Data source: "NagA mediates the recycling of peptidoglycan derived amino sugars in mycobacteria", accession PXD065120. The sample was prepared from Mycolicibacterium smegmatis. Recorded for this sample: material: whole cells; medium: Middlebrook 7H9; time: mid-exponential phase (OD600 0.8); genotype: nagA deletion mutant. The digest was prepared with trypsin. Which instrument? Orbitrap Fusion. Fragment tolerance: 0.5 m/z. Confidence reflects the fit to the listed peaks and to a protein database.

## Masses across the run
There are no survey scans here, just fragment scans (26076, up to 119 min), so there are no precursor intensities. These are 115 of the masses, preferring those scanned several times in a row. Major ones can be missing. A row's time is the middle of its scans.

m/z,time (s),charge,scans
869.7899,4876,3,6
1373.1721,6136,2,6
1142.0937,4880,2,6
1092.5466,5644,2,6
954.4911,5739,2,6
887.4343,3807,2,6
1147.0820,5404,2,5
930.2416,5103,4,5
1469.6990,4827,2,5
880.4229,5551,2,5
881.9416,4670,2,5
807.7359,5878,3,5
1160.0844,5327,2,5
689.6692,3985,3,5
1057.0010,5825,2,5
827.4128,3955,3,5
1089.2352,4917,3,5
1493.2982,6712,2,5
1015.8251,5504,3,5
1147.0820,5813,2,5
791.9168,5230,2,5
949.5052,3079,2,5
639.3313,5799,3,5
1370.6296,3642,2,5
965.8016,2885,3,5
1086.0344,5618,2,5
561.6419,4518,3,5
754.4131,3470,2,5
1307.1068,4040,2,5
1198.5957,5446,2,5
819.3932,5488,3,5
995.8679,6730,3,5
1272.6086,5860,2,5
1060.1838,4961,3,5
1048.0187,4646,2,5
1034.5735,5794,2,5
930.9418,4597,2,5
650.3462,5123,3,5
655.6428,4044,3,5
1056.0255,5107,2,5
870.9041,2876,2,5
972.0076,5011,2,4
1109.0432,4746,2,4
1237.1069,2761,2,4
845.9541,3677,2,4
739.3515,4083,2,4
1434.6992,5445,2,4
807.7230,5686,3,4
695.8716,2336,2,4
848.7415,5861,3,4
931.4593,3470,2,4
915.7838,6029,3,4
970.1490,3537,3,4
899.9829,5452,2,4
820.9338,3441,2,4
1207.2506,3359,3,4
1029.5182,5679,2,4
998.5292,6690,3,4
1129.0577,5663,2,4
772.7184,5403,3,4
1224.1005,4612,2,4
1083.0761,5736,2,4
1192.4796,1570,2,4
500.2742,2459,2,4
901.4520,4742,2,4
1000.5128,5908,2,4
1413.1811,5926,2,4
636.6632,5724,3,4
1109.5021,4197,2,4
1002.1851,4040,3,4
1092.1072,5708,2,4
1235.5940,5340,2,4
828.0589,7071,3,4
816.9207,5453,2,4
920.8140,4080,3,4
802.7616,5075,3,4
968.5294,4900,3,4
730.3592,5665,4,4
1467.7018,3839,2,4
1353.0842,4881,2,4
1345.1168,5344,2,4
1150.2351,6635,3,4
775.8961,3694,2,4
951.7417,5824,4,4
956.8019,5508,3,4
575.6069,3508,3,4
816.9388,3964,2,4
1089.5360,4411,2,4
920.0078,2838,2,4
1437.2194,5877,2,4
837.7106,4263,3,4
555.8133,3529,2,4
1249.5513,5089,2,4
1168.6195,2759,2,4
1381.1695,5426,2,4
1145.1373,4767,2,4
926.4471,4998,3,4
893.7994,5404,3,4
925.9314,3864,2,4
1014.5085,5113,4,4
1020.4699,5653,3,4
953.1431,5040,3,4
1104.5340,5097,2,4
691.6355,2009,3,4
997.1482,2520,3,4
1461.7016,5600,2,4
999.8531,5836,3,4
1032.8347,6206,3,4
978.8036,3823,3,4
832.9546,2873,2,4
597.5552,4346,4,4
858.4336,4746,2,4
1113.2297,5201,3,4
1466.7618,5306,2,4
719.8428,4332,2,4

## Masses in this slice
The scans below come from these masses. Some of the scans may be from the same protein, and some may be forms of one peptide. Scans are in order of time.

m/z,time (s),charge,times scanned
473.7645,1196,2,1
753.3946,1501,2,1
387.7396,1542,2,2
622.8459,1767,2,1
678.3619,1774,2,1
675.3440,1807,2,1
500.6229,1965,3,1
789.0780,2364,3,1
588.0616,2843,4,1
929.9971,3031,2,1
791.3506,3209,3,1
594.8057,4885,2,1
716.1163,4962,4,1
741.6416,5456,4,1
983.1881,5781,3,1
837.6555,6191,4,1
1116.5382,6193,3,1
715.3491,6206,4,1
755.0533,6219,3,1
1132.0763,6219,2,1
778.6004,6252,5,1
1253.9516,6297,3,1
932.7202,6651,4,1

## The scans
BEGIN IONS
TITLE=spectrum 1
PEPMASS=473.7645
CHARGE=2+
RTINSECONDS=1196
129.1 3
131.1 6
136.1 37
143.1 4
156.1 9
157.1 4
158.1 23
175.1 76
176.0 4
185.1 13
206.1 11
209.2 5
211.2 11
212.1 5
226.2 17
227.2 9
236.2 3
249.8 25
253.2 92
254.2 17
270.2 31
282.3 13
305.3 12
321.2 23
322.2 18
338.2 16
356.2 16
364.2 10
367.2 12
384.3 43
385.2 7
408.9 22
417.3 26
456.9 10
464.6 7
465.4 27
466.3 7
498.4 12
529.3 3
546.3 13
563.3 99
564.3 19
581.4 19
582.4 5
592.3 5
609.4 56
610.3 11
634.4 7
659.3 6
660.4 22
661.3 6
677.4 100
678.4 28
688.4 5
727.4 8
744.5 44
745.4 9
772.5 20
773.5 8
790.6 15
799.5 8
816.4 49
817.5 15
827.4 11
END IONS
Peak assignments:
ion	m/z
y1 +R	175.1
y2 +Y	338.2
y3 +Q	466.3
y4 +P	563.3
y4²⁺	282.3
y5 +N	677.4
y6²⁺ +R	417.3
b2 +IR	270.2
b3 +N	384.3
b5 +PQ	609.4
b6 +Y	772.5
y2-NH3	321.2
y5-H2O	659.3
y5-NH3	660.4
y6-NH3	816.4
b2-NH3	253.2
b3-NH3	367.2
b5-NH3	592.3
a3	356.2
a5	581.4
imm(Y)	136.1
b3 isotope	385.2
y4 isotope	564.3
b5 isotope	610.3
y5-NH3 isotope	661.3
y5 isotope	678.4
b6 isotope	773.5
y6-NH3 isotope	817.5
Top hit: IRNPQYR [near certain, 99%]
Source protein: Small ribosomal subunit protein bS16 (rpsP, A0QV37)

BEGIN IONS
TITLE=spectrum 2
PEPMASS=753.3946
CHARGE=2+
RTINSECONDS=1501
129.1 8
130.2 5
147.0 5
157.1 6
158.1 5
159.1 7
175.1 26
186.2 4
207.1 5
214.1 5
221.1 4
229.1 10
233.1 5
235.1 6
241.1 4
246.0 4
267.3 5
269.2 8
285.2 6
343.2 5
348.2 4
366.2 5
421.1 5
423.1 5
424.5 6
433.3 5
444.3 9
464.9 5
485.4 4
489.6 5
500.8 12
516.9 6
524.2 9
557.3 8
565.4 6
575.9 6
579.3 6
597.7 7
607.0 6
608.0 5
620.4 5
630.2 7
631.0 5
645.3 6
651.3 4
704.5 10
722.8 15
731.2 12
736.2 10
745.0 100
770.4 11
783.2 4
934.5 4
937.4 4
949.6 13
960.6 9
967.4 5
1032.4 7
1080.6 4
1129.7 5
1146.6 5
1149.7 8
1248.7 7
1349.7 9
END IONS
Peak assignments:
ion	m/z
y1 +R	175.1
y2 +A	246.0
y6	736.2
y9 +GGV	949.6
y11 +AE	1149.7
y12 +V	1248.7
y13 +T	1349.7
b5	557.3
b8 +GGV	770.4
b10 +YV	1032.4
b11 +N	1146.6
y1-H2O	157.1
y2-NH3	229.1
y3-NH3	343.2
b2-NH3	241.1
a1	129.1
Top hit: RTVAEGGVYVNNAR [near certain, 99%]
Source protein: Tyrosine--tRNA ligase (tyrS, A0QYR4)

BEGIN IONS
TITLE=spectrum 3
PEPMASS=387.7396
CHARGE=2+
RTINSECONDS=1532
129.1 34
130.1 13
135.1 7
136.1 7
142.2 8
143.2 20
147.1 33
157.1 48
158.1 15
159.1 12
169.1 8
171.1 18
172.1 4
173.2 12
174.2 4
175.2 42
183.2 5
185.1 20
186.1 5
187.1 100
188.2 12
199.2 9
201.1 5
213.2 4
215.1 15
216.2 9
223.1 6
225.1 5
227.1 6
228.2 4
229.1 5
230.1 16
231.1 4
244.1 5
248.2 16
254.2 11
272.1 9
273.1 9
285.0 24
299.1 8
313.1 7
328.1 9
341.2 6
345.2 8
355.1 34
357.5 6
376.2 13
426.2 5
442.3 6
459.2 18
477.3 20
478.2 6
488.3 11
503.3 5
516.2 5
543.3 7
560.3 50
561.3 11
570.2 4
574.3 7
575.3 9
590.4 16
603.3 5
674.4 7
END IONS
Peak assignments:
ion	m/z
y1 +K	147.1
y2 +T	248.2
y4 +GA	376.2
y5 +T	477.3
y6 +I	590.4
b2 +AL	185.1
y1-H2O	129.1
y5-H2O	459.2
a2	157.1
y5 isotope	478.2
Top hit: ALITGATK [near certain, 98%]
Source protein: L-xylulose reductase (MSMEG_3262, A0QXD6)

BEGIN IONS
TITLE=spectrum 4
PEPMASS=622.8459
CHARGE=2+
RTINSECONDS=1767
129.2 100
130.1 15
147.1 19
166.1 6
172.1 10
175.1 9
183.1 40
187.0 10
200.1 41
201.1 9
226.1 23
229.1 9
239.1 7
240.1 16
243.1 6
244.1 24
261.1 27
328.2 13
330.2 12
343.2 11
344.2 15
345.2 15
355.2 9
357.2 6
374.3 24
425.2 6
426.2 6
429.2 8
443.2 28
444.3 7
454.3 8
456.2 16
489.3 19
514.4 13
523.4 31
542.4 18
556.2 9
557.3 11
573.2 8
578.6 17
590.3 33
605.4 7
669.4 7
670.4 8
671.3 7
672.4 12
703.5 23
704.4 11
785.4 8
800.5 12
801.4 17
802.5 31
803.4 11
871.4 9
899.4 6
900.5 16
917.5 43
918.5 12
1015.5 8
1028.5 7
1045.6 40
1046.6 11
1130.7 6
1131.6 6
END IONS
Peak assignments:
ion	m/z
y1 +K	147.1
y2 +N	261.1
y3 +L	374.3
y4 +D	489.3
y5 +T	590.3
y6 +L	703.5
y7 +V	802.5
y8 +D	917.5
y9 +K	1045.6
y9²⁺	523.4
b2 +AQ	200.1
b3 +K	328.2
b4 +D	443.2
b5 +V	542.4
b8 +LTD	871.4
y1-H2O	129.2
y2-H2O	243.1
y2-NH3	244.1
y3-NH3	357.2
y5-NH3	573.2
y8-H2O	899.4
y8-NH3	900.5
y9-NH3	1028.5
b2-NH3	183.1
b4-H2O	425.2
b4-NH3	426.2
a2	172.1
b4 isotope	444.3
y6 isotope	704.4
y7 isotope	803.4
y8 isotope	918.5
y9 isotope	1046.6
Top hit: AQKDVLTDLNK [near certain, 99%]
Source protein: Elongation factor G (fusA, A4ZHU4)

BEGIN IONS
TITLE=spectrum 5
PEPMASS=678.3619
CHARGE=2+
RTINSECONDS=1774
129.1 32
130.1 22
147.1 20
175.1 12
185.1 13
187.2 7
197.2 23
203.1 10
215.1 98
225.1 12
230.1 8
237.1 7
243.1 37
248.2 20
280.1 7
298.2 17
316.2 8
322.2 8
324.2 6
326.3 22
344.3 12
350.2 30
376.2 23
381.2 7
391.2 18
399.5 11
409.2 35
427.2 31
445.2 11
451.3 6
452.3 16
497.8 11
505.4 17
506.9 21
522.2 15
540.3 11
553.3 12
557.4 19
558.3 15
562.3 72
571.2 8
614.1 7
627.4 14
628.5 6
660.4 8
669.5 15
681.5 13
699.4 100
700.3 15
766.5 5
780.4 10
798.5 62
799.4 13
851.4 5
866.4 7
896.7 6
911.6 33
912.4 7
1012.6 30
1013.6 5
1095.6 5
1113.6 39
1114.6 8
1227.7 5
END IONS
Peak assignments:
ion	m/z
y1 +K	147.1
y2 +T	248.2
y4 +GA	376.2
y5 +E	505.4
y6 +G	562.3
y7 +H	699.4
y7²⁺	350.2
y8 +V	798.5
y9 +L	911.6
y10 +T	1012.6
y10²⁺	506.9
y11 +T	1113.6
y11²⁺	557.4
y12²⁺ +L	614.1
b2 +EL	243.1
b3 +T	344.3
b4 +T	445.2
b8	851.4
y1-H2O	129.1
y2-H2O	230.1
y7-H2O	681.5
y8-H2O	780.4
y10-H2O²⁺	497.8
y11-H2O	1095.6
b2-H2O	225.1
b3-H2O	326.3
b4-H2O	427.2
b5-H2O	540.3
a2	215.1
a3	316.2
a7	766.5
prec-H2O²⁺	669.5
y7 isotope	700.3
y8 isotope	799.4
y9 isotope	912.4
y10 isotope	1013.6
y11 isotope	1114.6
Top hit: ELTTLVHGEGATK [near certain, 99%]
Source protein: Tyrosine--tRNA ligase (tyrS, A0QYR4)

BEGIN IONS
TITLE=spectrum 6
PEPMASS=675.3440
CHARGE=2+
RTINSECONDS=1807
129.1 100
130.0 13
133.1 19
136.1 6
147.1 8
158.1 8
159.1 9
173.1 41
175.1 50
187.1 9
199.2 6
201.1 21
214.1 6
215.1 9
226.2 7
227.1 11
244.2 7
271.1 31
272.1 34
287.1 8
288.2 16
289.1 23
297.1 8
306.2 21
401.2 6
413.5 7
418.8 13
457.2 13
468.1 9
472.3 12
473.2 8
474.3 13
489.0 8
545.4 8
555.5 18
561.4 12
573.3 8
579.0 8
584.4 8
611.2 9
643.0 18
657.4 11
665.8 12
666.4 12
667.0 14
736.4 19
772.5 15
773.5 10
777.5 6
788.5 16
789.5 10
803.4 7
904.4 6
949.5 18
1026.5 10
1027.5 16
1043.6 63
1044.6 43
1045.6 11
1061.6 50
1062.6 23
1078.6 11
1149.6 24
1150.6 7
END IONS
Against scan 2, this peptide measures about 156.10 Da lighter. Recurring here: that scan's y1, y6, y9 and y11. Shifted by that mass: that scan's b5 to 401.2 (b4 here).
Peak assignments:
ion	m/z
y1 +R	175.1
y4 +NNA	474.3
y5 +V	573.3
y6 +Y	736.4
y9 +GGV	949.5
y10 +E	1078.6
y11 +A	1149.6
b2 +TV	201.1
b3 +A	272.1
b4 +E	401.2
b8	777.5
y1-NH3	158.1
y4-NH3	457.2
a2	173.1
a3	244.2
prec-H2O²⁺	666.4
imm(Y)	136.1
y11 isotope	1150.6
Top hit: TVAEGGVYVNNAR [near certain, 99%]
Source protein: Tyrosine--tRNA ligase (tyrS, A0QYR4)

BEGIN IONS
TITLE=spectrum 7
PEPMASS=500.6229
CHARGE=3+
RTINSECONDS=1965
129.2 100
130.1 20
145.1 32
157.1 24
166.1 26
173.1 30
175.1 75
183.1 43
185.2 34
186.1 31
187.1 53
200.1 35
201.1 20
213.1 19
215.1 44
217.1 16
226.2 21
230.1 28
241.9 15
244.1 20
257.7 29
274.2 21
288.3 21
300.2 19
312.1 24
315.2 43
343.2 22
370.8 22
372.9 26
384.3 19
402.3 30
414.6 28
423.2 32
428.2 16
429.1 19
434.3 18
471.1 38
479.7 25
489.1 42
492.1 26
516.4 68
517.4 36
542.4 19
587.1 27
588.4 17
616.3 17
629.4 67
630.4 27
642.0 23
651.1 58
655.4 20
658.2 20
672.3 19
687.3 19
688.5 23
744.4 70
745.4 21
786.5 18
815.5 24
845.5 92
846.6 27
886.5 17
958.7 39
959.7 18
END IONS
Compared with scan 4, this peptide measures about 255.17 Da heavier. Recurring here: that scan's b2 and b5. Moved by the same mass: scan 4's y1 to 402.3 (y3 here), y2 to 516.4 (y4 here), y3 to 629.4 (y5 here), y4 to 744.4 (y6 here), y5 to 845.5 (y7 here).
Peak assignments:
ion	m/z
y1 +R	175.1
y2 +V	274.2
y3 +K	402.3
y4 +N	516.4
y5 +L	629.4
y5²⁺	315.2
y6 +D	744.4
y6²⁺	372.9
y7 +T	845.5
y7²⁺	423.2
y8 +L	958.7
y8²⁺	479.7
y10²⁺ +DV	587.1
y11²⁺ +K	651.1
b2 +AQ	200.1
b5 +KDV	542.4
b6 +L	655.4
y3-H2O	384.3
y11-H2O²⁺	642.0
b2-NH3	183.1
a3	300.2
y5 isotope	630.4
y6 isotope	745.4
y7 isotope	846.6
y8 isotope	959.7
Top hit: AQKDVLTDLNKVR [near certain, 99%]
Source protein: Elongation factor G (fusA, A4ZHU4)

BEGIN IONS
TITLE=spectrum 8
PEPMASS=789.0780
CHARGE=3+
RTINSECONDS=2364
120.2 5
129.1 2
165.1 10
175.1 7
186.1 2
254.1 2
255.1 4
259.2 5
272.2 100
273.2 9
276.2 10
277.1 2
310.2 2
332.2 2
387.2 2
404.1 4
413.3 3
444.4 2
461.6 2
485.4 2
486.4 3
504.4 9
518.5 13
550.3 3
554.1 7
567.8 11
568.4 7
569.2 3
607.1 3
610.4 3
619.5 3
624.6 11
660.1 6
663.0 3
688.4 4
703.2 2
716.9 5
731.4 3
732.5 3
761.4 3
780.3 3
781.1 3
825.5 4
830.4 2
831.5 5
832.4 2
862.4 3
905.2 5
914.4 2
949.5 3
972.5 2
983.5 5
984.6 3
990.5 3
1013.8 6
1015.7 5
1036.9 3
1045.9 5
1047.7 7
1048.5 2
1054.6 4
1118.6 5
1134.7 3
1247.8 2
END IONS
Peak assignments:
ion	m/z
y1 +R	175.1
y2 +P	272.2
y4 +GD	444.4
y7 +GM[Oxidation]I	761.4
y8 +T	862.4
y10 +GA	990.5
y12 +AG	1118.6
b2 +FQ	276.2
b7	825.5
b7²⁺	413.3
b9²⁺ +PI	518.5
b10 +V	1134.7
b10²⁺	567.8
b11 +L	1247.8
b11²⁺	624.6
b12²⁺ +A	660.1
b13²⁺ +G	688.4
b14²⁺ +G	716.9
b17²⁺ +ATG	831.5
b18²⁺ +M[Oxidation]	905.2
y10-H2O	972.5
b2-NH3	259.2
a5	504.4
Top hit: FQQAGHRPIVLAGGATGM[Oxidation]IGDPR [near certain, 99%]
Source protein: Tyrosine--tRNA ligase (tyrS, A0QYR4)

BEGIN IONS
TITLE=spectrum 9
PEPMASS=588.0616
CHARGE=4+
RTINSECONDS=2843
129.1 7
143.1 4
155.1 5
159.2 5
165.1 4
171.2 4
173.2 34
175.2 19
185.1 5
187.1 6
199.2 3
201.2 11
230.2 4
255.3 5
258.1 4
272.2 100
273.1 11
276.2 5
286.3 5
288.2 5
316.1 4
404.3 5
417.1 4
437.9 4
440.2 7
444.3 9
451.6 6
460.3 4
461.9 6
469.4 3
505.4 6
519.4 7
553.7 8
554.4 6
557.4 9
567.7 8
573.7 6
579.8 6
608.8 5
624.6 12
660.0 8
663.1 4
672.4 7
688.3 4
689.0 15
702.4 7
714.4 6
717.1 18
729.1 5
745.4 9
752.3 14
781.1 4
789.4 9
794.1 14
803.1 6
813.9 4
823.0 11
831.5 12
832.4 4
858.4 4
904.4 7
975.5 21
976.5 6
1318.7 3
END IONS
Against scan 8, this peptide measures about 15.99 Da lighter. Shared peaks include scan 8's b10²⁺, b11²⁺, b12²⁺, b14²⁺, b17²⁺, y1, y2 and y4. Shifted by that mass: scan 8's y7 to 745.4.
Peak assignments:
ion	m/z
y1 +R	175.2
y2 +P	272.2
y4 +GD	444.3
y5 +I	557.4
y7 +GM	745.4
y15²⁺	714.4
b2 +FQ	276.2
b3 +Q	404.3
b8²⁺	461.9
b10²⁺ +IV	567.7
b11²⁺ +L	624.6
b12 +A	1318.7
b12²⁺	660.0
b14²⁺ +GG	717.1
b15²⁺ +A	752.3
b16²⁺ +T	803.1
b17²⁺ +G	831.5
b2-H2O	258.1
b16-H2O²⁺	794.1
Top hit: FQQAGHRPIVLAGGATGMIGDPR [near certain, 99%]
Source protein: Tyrosine--tRNA ligase (tyrS, A0QYR4)

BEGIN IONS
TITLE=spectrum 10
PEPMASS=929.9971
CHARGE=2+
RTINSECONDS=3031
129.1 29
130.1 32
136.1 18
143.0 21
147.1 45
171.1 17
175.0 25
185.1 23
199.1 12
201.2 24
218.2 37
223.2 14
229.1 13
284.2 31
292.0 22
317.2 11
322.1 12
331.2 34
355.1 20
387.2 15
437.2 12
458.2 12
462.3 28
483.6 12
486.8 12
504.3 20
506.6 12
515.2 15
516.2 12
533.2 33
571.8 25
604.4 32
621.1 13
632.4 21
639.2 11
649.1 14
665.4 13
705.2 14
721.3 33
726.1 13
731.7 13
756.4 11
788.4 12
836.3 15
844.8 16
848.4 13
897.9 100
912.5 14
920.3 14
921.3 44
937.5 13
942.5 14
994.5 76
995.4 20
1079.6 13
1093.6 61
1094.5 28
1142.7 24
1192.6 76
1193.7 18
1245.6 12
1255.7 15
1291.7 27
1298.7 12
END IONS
Peak assignments:
ion	m/z
y1 +K	147.1
y2 +A	218.2
y3 +L	331.2
y5 +SD	533.2
y6 +A	604.4
y8 +AL	788.4
b2 +GL	171.1
b3 +I	284.2
b4 +A	355.1
b9	942.5
b11 +EA	1142.7
b12 +L	1255.7
y1-H2O	129.1
y1-NH3	130.1
y2-NH3	201.2
y5-H2O	515.2
a2	143.0
prec-H2O²⁺	921.3
Top hit: GLIAQSTDREALASDLAK [near certain, 99%]
Source protein: Tyrosine--tRNA ligase (tyrS, A0QYR4)

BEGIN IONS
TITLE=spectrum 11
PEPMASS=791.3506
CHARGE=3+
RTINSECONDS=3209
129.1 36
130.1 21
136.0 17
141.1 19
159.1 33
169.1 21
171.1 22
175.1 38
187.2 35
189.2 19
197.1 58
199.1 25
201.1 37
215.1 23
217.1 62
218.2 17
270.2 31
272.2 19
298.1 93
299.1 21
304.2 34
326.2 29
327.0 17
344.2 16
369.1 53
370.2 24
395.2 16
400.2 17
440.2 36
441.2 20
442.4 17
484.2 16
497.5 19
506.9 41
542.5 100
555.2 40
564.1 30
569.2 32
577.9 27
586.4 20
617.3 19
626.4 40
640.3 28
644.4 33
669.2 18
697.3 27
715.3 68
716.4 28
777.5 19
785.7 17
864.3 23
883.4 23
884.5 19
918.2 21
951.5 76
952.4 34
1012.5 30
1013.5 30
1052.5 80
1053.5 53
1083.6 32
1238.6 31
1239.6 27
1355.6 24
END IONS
Peak assignments:
ion	m/z
b3²⁺ +KDE	187.2
b6 +AAE	644.4
b7 +A	715.3
b9 +PA	883.4
b9²⁺	442.4
b10 +E	1012.5
b10²⁺	506.9
b11 +A	1083.6
b11²⁺	542.5
b12²⁺ +A	577.9
b6-H2O	626.4
b7-H2O	697.3
prec-H2O³⁺	785.7
b7 isotope	716.4
Top hit: KDEAAEAPAEAAEAPAEAADAASES [very likely, 90%]
Source protein: Small ribosomal subunit protein bS16 (rpsP, A0QV37)

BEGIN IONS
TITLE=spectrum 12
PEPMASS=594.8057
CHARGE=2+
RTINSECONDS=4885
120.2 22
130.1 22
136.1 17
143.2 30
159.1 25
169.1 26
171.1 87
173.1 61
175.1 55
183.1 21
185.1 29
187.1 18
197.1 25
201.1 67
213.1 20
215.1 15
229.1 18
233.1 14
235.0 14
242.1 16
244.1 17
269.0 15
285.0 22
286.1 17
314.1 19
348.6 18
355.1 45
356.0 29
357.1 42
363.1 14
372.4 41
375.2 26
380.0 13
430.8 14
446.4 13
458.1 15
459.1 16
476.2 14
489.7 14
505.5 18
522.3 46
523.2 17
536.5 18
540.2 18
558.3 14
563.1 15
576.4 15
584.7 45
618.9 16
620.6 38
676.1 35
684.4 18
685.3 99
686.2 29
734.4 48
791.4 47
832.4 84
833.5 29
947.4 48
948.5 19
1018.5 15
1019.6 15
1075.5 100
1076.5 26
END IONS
Peak assignments:
ion	m/z
y1 +R	175.1
y3 +TV	375.2
y4 +F	522.3
y5 +Y	685.3
y6 +F	832.4
y7 +D	947.4
y8 +A	1018.5
y9 +G	1075.5
b2 +LG	171.1
b3 +A	242.1
b4 +D	357.1
a2	143.2
a5	476.2
imm(Y)	136.1
y4 isotope	523.2
y5 isotope	686.2
y6 isotope	833.5
y7 isotope	948.5
y9 isotope	1076.5
Top hit: LGADFYFTVR [near certain, 99%]
Source protein: Elongation factor G (fusA, A4ZHU4)

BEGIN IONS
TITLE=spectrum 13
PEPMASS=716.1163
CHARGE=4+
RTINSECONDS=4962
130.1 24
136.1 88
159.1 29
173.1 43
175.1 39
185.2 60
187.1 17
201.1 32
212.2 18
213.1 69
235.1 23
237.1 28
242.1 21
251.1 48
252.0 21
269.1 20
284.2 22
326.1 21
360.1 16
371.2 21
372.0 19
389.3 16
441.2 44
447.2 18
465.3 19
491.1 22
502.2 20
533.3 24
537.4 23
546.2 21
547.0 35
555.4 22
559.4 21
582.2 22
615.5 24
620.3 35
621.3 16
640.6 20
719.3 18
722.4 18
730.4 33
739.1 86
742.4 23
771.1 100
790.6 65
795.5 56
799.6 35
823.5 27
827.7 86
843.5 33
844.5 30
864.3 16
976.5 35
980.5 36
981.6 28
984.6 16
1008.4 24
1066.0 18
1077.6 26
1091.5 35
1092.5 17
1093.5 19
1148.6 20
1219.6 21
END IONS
Peak assignments:
ion	m/z
y1 +R	175.1
y3 +VD	389.3
y4 +L	502.2
y5 +I	615.5
y6 +D	730.4
y7 +L	843.5
y8 +H	980.5
y8²⁺	491.1
y9 +L	1093.5
y11²⁺ +GE	640.6
y13²⁺ +GM[Oxidation]	742.4
y14²⁺ +G	771.1
y15²⁺ +I	827.7
b2 +VH	237.1
b4 +LD	465.3
b6 +QE	722.4
b7 +T	823.5
b8²⁺ +G	441.2
b9 +Q	1008.4
b10²⁺ +T	555.4
y3-H2O	371.2
b4-H2O	447.2
b10-H2O	1091.5
y8 isotope	981.6
Top hit: VHLDQETGQTVIGGM[Oxidation]GELHLDILVDR [near certain, 99%]
Source protein: Elongation factor G (fusA, A4ZHU4)

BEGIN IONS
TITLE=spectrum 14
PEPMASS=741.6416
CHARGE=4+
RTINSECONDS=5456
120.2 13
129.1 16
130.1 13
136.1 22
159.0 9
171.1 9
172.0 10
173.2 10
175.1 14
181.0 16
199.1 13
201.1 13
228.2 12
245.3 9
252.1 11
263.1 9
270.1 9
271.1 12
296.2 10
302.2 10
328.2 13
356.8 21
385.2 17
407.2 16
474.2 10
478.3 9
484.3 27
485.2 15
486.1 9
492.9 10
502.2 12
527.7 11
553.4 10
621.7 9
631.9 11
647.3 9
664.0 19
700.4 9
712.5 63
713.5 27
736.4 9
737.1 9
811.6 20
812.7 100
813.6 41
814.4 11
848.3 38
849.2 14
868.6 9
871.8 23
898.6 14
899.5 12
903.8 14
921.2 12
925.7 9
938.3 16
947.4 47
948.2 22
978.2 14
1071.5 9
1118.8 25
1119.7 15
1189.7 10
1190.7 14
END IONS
Peak assignments:
ion	m/z
y1 +R	175.1
y6	712.5
y6²⁺	356.8
y7 +V	811.6
y10 +GHL	1118.8
y11 +A	1189.7
y15²⁺	812.7
y16²⁺ +A	848.3
y17²⁺ +T	898.6
y18²⁺ +P	947.4
b3 +GPM[Oxidation]	302.2
b10	1071.5
y2-H2O	270.1
b4-H2O	385.2
b6-H2O	647.3
b5-H2O or y4-H2O	484.3
b5 or y4	502.2
imm(F)	120.2
imm(Y)	136.1
y6 isotope	713.5
y10 isotope	1119.7
Top hit: GPM[Oxidation]TVYSGFDPTAPSLHAGHLVPLLTLR [very likely, 90%]
Source protein: Tyrosine--tRNA ligase (tyrS, A0QYR4)

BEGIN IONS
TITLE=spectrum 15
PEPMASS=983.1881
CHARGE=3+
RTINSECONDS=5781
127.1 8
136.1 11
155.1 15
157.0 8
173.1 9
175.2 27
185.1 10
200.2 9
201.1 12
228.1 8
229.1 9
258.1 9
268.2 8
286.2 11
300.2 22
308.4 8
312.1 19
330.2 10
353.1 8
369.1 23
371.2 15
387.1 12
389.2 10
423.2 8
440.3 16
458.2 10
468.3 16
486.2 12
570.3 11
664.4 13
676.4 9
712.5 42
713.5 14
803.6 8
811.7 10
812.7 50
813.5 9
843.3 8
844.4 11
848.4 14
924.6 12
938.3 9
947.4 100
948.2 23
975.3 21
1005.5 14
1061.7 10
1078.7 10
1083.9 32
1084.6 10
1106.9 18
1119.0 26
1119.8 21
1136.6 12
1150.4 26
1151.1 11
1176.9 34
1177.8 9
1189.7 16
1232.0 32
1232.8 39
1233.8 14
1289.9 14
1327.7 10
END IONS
Compared with scan 14, the neutral mass is about 15.99 Da lighter. Recurring here: scan 14's y1, y6, y11, y15²⁺ and y18²⁺. Moved by the same mass: scan 14's b3 to 286.2.
Peak assignments:
ion	m/z
y1 +R	175.2
y3 +TL	389.2
y5²⁺ +LL	308.4
y6 +P	712.5
y8 +LV	924.6
y9 +H	1061.7
y11 +AG	1189.7
y15²⁺	812.7
y18²⁺ +PTA	947.4
y21²⁺ +GFD	1106.9
y22²⁺ +S	1150.4
y23²⁺ +Y	1232.0
b2 +GP	155.1
b3 +M	286.2
b4 +T	387.1
b5 +V	486.2
b22²⁺	1119.0
y3-H2O	371.2
y18-H2O²⁺	938.3
b3-H2O	268.2
b4-H2O	369.1
b5-H2O	468.3
a2	127.1
a3	258.1
a5	458.2
y7 or b16²⁺	811.7
imm(Y)	136.1
y6 isotope	713.5
Top hit: GPMTVYSGFDPTAPSLHAGHLVPLLTLR [near certain, 99%]
Source protein: Tyrosine--tRNA ligase (tyrS, A0QYR4)

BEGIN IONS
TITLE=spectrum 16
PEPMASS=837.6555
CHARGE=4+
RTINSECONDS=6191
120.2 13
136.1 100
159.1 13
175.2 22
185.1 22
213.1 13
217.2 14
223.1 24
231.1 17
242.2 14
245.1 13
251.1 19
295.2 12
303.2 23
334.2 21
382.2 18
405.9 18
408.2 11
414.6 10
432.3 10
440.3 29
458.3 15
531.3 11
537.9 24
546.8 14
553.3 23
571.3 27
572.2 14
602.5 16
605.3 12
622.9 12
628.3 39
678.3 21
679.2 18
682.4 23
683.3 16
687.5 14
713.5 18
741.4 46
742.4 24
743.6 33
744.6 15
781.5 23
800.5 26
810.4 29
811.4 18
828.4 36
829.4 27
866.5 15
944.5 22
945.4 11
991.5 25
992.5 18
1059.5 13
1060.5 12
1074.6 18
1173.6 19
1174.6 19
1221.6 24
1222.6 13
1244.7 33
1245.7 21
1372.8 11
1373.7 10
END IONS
Peak assignments:
ion	m/z
y1 +R	175.2
y2 +Q	303.2
y3 +H	440.3
y4 +L	553.3
y5 +E	682.4
y6 +V	781.5
y7 +Y	944.5
y8 +D	1059.5
y9 +N	1173.6
y10 +A	1244.7
y10²⁺	622.9
y11 +Q	1372.8
y12²⁺ +L	743.6
b5	571.3
b6 +G	628.3
b7 +I	741.4
b8 +S	828.4
b9 +Y	991.5
b10²⁺ +T	546.8
b11 +E	1221.6
b3-NH3	382.2
b10-H2O	1074.6
b15-H2O²⁺	866.5
a2	242.2
a7	713.5
imm(F)	120.2
imm(Y)	136.1
b7 isotope	742.4
y7 isotope	945.4
b9 isotope	992.5
b11 isotope	1222.6
y10 isotope	1245.7
y11 isotope	1373.7
Top hit: RLEGDGISYTEFSYMLLQANDYVELHQR [near certain, 99%]
Source protein: Tyrosine--tRNA ligase (tyrS, A0QYR4)

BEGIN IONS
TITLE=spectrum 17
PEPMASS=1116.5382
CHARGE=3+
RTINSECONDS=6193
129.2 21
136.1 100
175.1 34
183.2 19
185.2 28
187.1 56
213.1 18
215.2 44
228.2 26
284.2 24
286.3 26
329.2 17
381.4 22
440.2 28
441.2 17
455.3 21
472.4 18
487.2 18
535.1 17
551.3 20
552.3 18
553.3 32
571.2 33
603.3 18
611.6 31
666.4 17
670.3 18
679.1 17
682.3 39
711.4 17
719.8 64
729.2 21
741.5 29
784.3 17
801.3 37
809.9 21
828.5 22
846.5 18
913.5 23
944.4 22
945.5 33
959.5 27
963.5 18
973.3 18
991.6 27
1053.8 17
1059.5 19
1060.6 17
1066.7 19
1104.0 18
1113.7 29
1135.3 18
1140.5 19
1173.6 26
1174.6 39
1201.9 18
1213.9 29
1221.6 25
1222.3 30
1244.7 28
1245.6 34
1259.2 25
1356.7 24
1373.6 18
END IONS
Same neutral mass as scan 16, at another charge and at about the same time. The peaks in common include that scan's y1, y3, y4, y5, y7, y8, y9 and y10.
Peak assignments:
ion	m/z
y1 +R	175.1
y3 +HQ	440.2
y4 +L	553.3
y5 +E	682.3
y7 +YV	944.4
y8 +D	1059.5
y9 +N	1173.6
y10 +A	1244.7
b5	571.2
b7 +GI	741.5
b8 +S	828.5
b9 +Y	991.6
b11 +TE	1221.6
b11²⁺	611.6
b14²⁺ +FSY	809.9
a1	129.2
a9	963.5
b5²⁺ or y2-NH3	286.3
imm(Y)	136.1
Top hit: RLEGDGISYTEFSYMLLQANDYVELHQR [near certain, 99%]
Source protein: Tyrosine--tRNA ligase (tyrS, A0QYR4)

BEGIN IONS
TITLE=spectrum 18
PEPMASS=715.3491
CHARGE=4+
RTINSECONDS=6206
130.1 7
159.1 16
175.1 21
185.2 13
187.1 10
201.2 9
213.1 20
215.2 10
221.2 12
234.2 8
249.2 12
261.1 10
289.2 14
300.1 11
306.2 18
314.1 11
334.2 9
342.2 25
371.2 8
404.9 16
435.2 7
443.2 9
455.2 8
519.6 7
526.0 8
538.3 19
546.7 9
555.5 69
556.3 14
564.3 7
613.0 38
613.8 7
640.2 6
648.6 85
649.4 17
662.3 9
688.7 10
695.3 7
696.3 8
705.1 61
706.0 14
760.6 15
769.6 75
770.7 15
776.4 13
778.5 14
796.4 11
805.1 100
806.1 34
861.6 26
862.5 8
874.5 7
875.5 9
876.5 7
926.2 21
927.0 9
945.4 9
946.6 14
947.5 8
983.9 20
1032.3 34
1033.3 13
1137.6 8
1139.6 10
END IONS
Peak assignments:
ion	m/z
y1 +R	175.1
y3²⁺ +HE	221.2
y4 +P	538.3
y6²⁺ +NR	404.9
y9²⁺ +ATE	555.5
y10²⁺ +D	613.0
y11²⁺ +A	648.6
y12²⁺ +L	705.1
y13²⁺ +E	769.6
y14²⁺ +A	805.1
y15²⁺ +L	861.6
y16²⁺ +E	926.2
y17²⁺ +D	983.9
y18²⁺ +P	1032.3
y18³⁺	688.7
b2 +WF	334.2
b3 +T	435.2
b5 +FL	695.3
b6 +T	796.4
b9 +PDE	1137.6
b4-H2O	564.3
b6-H2O	778.5
a2	306.2
b15²⁺ or b7-H2O	875.5
imm(W)	159.1
Top hit: WFTFLTPDELAELADATENRPHER [near certain, 99%]
Source protein: Tyrosine--tRNA ligase (tyrS, A0QYR4)

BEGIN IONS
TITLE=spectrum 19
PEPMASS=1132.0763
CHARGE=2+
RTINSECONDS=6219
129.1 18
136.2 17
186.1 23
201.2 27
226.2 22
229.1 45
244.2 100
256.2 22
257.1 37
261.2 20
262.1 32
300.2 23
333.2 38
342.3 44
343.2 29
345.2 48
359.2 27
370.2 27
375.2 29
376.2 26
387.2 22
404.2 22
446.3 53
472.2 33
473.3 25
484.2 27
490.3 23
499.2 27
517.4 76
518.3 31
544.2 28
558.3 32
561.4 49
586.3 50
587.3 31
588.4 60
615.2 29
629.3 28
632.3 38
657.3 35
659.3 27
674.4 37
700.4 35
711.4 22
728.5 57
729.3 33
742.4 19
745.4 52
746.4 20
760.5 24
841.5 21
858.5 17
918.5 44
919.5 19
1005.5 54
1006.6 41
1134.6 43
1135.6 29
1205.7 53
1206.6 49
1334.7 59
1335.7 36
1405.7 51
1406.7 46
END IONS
Peak assignments:
ion	m/z
y2 +PK	244.2
y3 +T	345.2
y4 +T	446.3
y5 +A	517.4
y6 +A	588.4
y7 +A	659.3
y8 +T	760.5
y10 +GT	918.5
y11 +S	1005.5
y12 +E	1134.6
y13 +A	1205.7
y14 +E	1334.7
y15 +A	1405.7
b2 +LD	229.1
b3 +L	342.3
b6 +FNA	674.4
b7 +A	745.4
b8 +L	858.5
y1-H2O	129.1
y2-H2O	226.2
y5-H2O	499.2
y8-H2O	742.4
b5-NH3	586.3
b6-NH3	657.3
b7-NH3	728.5
b8-NH3	841.5
a2	201.2
y5 isotope	518.3
b7-NH3 isotope	729.3
b7 isotope	746.4
y10 isotope	919.5
y11 isotope	1006.6
y12 isotope	1135.6
y13 isotope	1206.6
y14 isotope	1335.7
y15 isotope	1406.7
Top hit: LDLFNAALAEAESGTTAAATTPK [near certain, 99%]
Source protein: Small ribosomal subunit protein bS16 (rpsP, A0QV37)

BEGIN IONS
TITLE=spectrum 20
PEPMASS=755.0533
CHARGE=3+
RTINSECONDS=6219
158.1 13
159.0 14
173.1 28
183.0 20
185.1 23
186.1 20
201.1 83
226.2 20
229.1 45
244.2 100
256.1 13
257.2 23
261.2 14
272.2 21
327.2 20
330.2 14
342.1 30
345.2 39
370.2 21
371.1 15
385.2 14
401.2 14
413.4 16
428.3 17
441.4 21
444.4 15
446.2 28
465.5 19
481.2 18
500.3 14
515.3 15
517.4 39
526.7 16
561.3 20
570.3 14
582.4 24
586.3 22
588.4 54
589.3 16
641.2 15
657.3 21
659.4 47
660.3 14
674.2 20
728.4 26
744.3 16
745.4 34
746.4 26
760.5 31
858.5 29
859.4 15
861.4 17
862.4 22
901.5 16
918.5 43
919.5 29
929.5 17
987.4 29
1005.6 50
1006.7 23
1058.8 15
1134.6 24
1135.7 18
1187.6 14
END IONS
Same neutral mass as scan 19, in a different charge state and at about the same time. Recurring here: that scan's y4, y5, y6, y7, y8, y10, y11 and y12.
Peak assignments:
ion	m/z
y2 +PK	244.2
y3 +T	345.2
y3²⁺	173.1
y4 +T	446.2
y5 +A	517.4
y6 +A	588.4
y7 +A	659.4
y7²⁺	330.2
y8 +T	760.5
y9 +T	861.4
y10 +G	918.5
y11 +S	1005.6
y12 +E	1134.6
b2 +LD	229.1
b3 +L	342.1
b7	745.4
b8 +L	858.5
b9 +A	929.5
y2-H2O	226.2
y4-H2O	428.3
y5-NH3	500.3
y13-H2O	1187.6
b5-NH3	586.3
b6-NH3	657.3
b7-NH3	728.4
a2	201.1
a9 or y10-NH3	901.5
y6 isotope	589.3
y7 isotope	660.3
b8 isotope	859.4
y10 isotope	919.5
y11 isotope	1006.7
y12 isotope	1135.7
Top hit: LDLFNAALAEAESGTTAAATTPK [near certain, 99%]
Source protein: Small ribosomal subunit protein bS16 (rpsP, A0QV37)

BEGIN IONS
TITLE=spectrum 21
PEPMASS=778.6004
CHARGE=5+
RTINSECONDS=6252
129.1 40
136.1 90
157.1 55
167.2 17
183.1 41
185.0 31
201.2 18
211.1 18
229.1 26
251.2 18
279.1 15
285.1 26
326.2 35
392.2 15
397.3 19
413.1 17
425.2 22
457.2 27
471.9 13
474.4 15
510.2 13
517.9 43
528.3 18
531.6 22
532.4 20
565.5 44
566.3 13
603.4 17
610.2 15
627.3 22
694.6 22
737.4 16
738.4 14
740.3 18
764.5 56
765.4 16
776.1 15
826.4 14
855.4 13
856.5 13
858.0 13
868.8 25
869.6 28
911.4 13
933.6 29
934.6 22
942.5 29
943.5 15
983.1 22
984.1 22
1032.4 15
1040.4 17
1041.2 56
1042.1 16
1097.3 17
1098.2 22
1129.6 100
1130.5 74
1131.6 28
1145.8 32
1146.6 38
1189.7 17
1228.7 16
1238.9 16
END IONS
Peak assignments:
ion	m/z
y4	474.4
y5 +E	603.4
y9	1032.4
y10 +P	1129.6
y10²⁺	565.5
y11 +V	1228.7
y14²⁺ +QGH	776.1
y17²⁺ +ESV	933.6
y18²⁺ +V	983.1
y19²⁺ +D	1040.4
y20²⁺ +L	1097.3
y21²⁺ +P	1145.8
y21³⁺	764.5
b2 +GV	157.1
b3 +Q	285.1
b9	911.4
a2	129.1
imm(Y)	136.1
y10 isotope	1130.5
Top hit: GVQPMLDAVIDYLPSPLDVESVQGHVPGKEDEVISR [very likely, 90%]
Source protein: Elongation factor G (fusA, A4ZHU4)

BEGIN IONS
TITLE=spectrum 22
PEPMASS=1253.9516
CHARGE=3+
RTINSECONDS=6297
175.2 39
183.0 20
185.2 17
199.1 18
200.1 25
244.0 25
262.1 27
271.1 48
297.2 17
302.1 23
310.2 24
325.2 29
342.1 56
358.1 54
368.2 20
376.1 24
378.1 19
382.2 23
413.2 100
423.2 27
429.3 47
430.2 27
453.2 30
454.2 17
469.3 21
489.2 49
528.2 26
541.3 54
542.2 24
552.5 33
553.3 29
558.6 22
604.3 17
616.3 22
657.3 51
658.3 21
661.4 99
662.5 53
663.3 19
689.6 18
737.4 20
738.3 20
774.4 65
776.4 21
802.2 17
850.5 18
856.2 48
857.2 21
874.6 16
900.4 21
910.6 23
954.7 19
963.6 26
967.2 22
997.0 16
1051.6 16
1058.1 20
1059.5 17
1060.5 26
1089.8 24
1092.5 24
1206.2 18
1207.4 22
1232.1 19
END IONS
Peak assignments:
ion	m/z
y1 +R	175.2
y2 +S	262.1
y3 +N	376.1
y4 +L	489.2
y5 +D	604.3
y6 +G	661.4
y7 +I	774.4
y10 +GEV	1059.5
b3 +AAQ	271.1
b4 +A	342.1
b5 +A	413.2
b6 +Q	541.3
b8 +PV	737.4
b9 +I	850.5
b10 +L	963.6
b11 +E	1092.5
y3-H2O	358.1
b4-NH3	325.2
b6 isotope	542.2
y6 isotope	662.5
Top hit: AAQAAQPVILEPIM[Oxidation]AVEVTTPEDYM[Oxidation]GEVIGDLNSR [near certain, 99%]
Source protein: Elongation factor G (fusA, A4ZHU4)

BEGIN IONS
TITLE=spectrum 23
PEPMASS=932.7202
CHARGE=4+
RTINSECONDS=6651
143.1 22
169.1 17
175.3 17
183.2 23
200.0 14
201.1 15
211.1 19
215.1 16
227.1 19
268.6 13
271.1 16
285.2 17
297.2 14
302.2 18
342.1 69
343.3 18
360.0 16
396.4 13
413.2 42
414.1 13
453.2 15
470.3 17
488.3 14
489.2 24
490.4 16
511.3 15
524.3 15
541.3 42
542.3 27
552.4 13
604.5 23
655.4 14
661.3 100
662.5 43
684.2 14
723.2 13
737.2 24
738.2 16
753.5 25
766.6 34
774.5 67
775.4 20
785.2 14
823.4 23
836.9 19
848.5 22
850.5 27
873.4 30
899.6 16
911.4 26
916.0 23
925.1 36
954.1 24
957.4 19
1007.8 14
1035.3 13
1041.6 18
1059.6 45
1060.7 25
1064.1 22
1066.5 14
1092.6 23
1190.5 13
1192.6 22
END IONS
Against scan 22, the neutral mass is about 31.98 Da lighter. Recurring here: that scan's b5, b6, b9, b11, y4, y6, y7 and y10.
Peak assignments:
ion	m/z
y4	489.2
y6 +GD	661.3
y7 +I	774.5
y8 +V	873.4
y10 +GE	1059.6
y11 +M	1190.5
b2 +AA	143.1
b3 +Q	271.1
b4 +A	342.1
b5 +A	413.2
b6 +Q	541.3
b9 +PVI	850.5
b11 +LE	1092.6
y10-H2O	1041.6
b5 isotope	414.1
y6 isotope	662.5
y7 isotope	775.4
y10 isotope	1060.7
Top hit: AAQAAQPVILEPIMAVEVTTPEDYMGEVIGDLNSR [very likely, 90%]
Source protein: Elongation factor G (fusA, A4ZHU4)

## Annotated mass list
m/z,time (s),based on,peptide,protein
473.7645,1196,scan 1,IRNPQYR,rpsP
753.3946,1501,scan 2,RTVAEGGVYVNNAR,tyrS
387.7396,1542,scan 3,ALITGATK,L-xylulose reductase (A0QXD6)
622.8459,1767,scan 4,AQKDVLTDLNK,fusA
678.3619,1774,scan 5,ELTTLVHGEGATK,tyrS
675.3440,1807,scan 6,TVAEGGVYVNNAR,tyrS
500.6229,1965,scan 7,AQKDVLTDLNKVR,fusA
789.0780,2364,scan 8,FQQAGHRPIVLAGGATGM[Oxidation]IGDPR,tyrS
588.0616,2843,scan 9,FQQAGHRPIVLAGGATGMIGDPR,tyrS
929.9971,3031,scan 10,GLIAQSTDREALASDLAK,tyrS
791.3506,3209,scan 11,KDEAAEAPAEAAEAPAEAADAASES,rpsP
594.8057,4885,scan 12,LGADFYFTVR,fusA
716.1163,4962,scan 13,VHLDQETGQTVIGGM[Oxidation]GELHLDILVDR,fusA
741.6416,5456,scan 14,GPM[Oxidation]TVYSGFDPTAPSLHAGHLVPLLTLR,tyrS
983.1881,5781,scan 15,GPMTVYSGFDPTAPSLHAGHLVPLLTLR,tyrS
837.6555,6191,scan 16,RLEGDGISYTEFSYMLLQANDYVELHQR,tyrS
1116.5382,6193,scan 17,RLEGDGISYTEFSYMLLQANDYVELHQR,tyrS
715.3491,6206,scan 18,WFTFLTPDELAELADATENRPHER,tyrS
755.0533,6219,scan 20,LDLFNAALAEAESGTTAAATTPK,rpsP
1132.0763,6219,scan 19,LDLFNAALAEAESGTTAAATTPK,rpsP
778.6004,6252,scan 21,GVQPMLDAVIDYLPSPLDVESVQGHVPGKEDEVISR,fusA
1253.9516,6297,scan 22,AAQAAQPVILEPIM[Oxidation]AVEVTTPEDYM[Oxidation]GEVIGDLNSR,fusA
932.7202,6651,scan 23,AAQAAQPVILEPIMAVEVTTPEDYMGEVIGDLNSR,fusA

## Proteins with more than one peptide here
- Scans 1, 11, 19 and 20: 3 peptides of Small ribosomal subunit protein bS16 (rpsP, A0QV37). These scans cover residues 13-19, 103-125 and 132-156 of its 156 residues.
- Scans 2, 5, 6, 8, 9, 10, 14, 15, 16, 17 and 18: 8 peptides of Tyrosine--tRNA ligase (tyrS, A0QYR4). These scans cover residues 20-65, 67-89, 165-192, 278-301, 310-322 and 386-399 of its 440 residues.
- Scans 4, 7, 12, 13, 21, 22 and 23: 6 peptides of Elongation factor G (fusA, A4ZHU4). These scans cover residues 2-14, 143-152, 271-306, 444-469 and 600-634 of its 701 residues.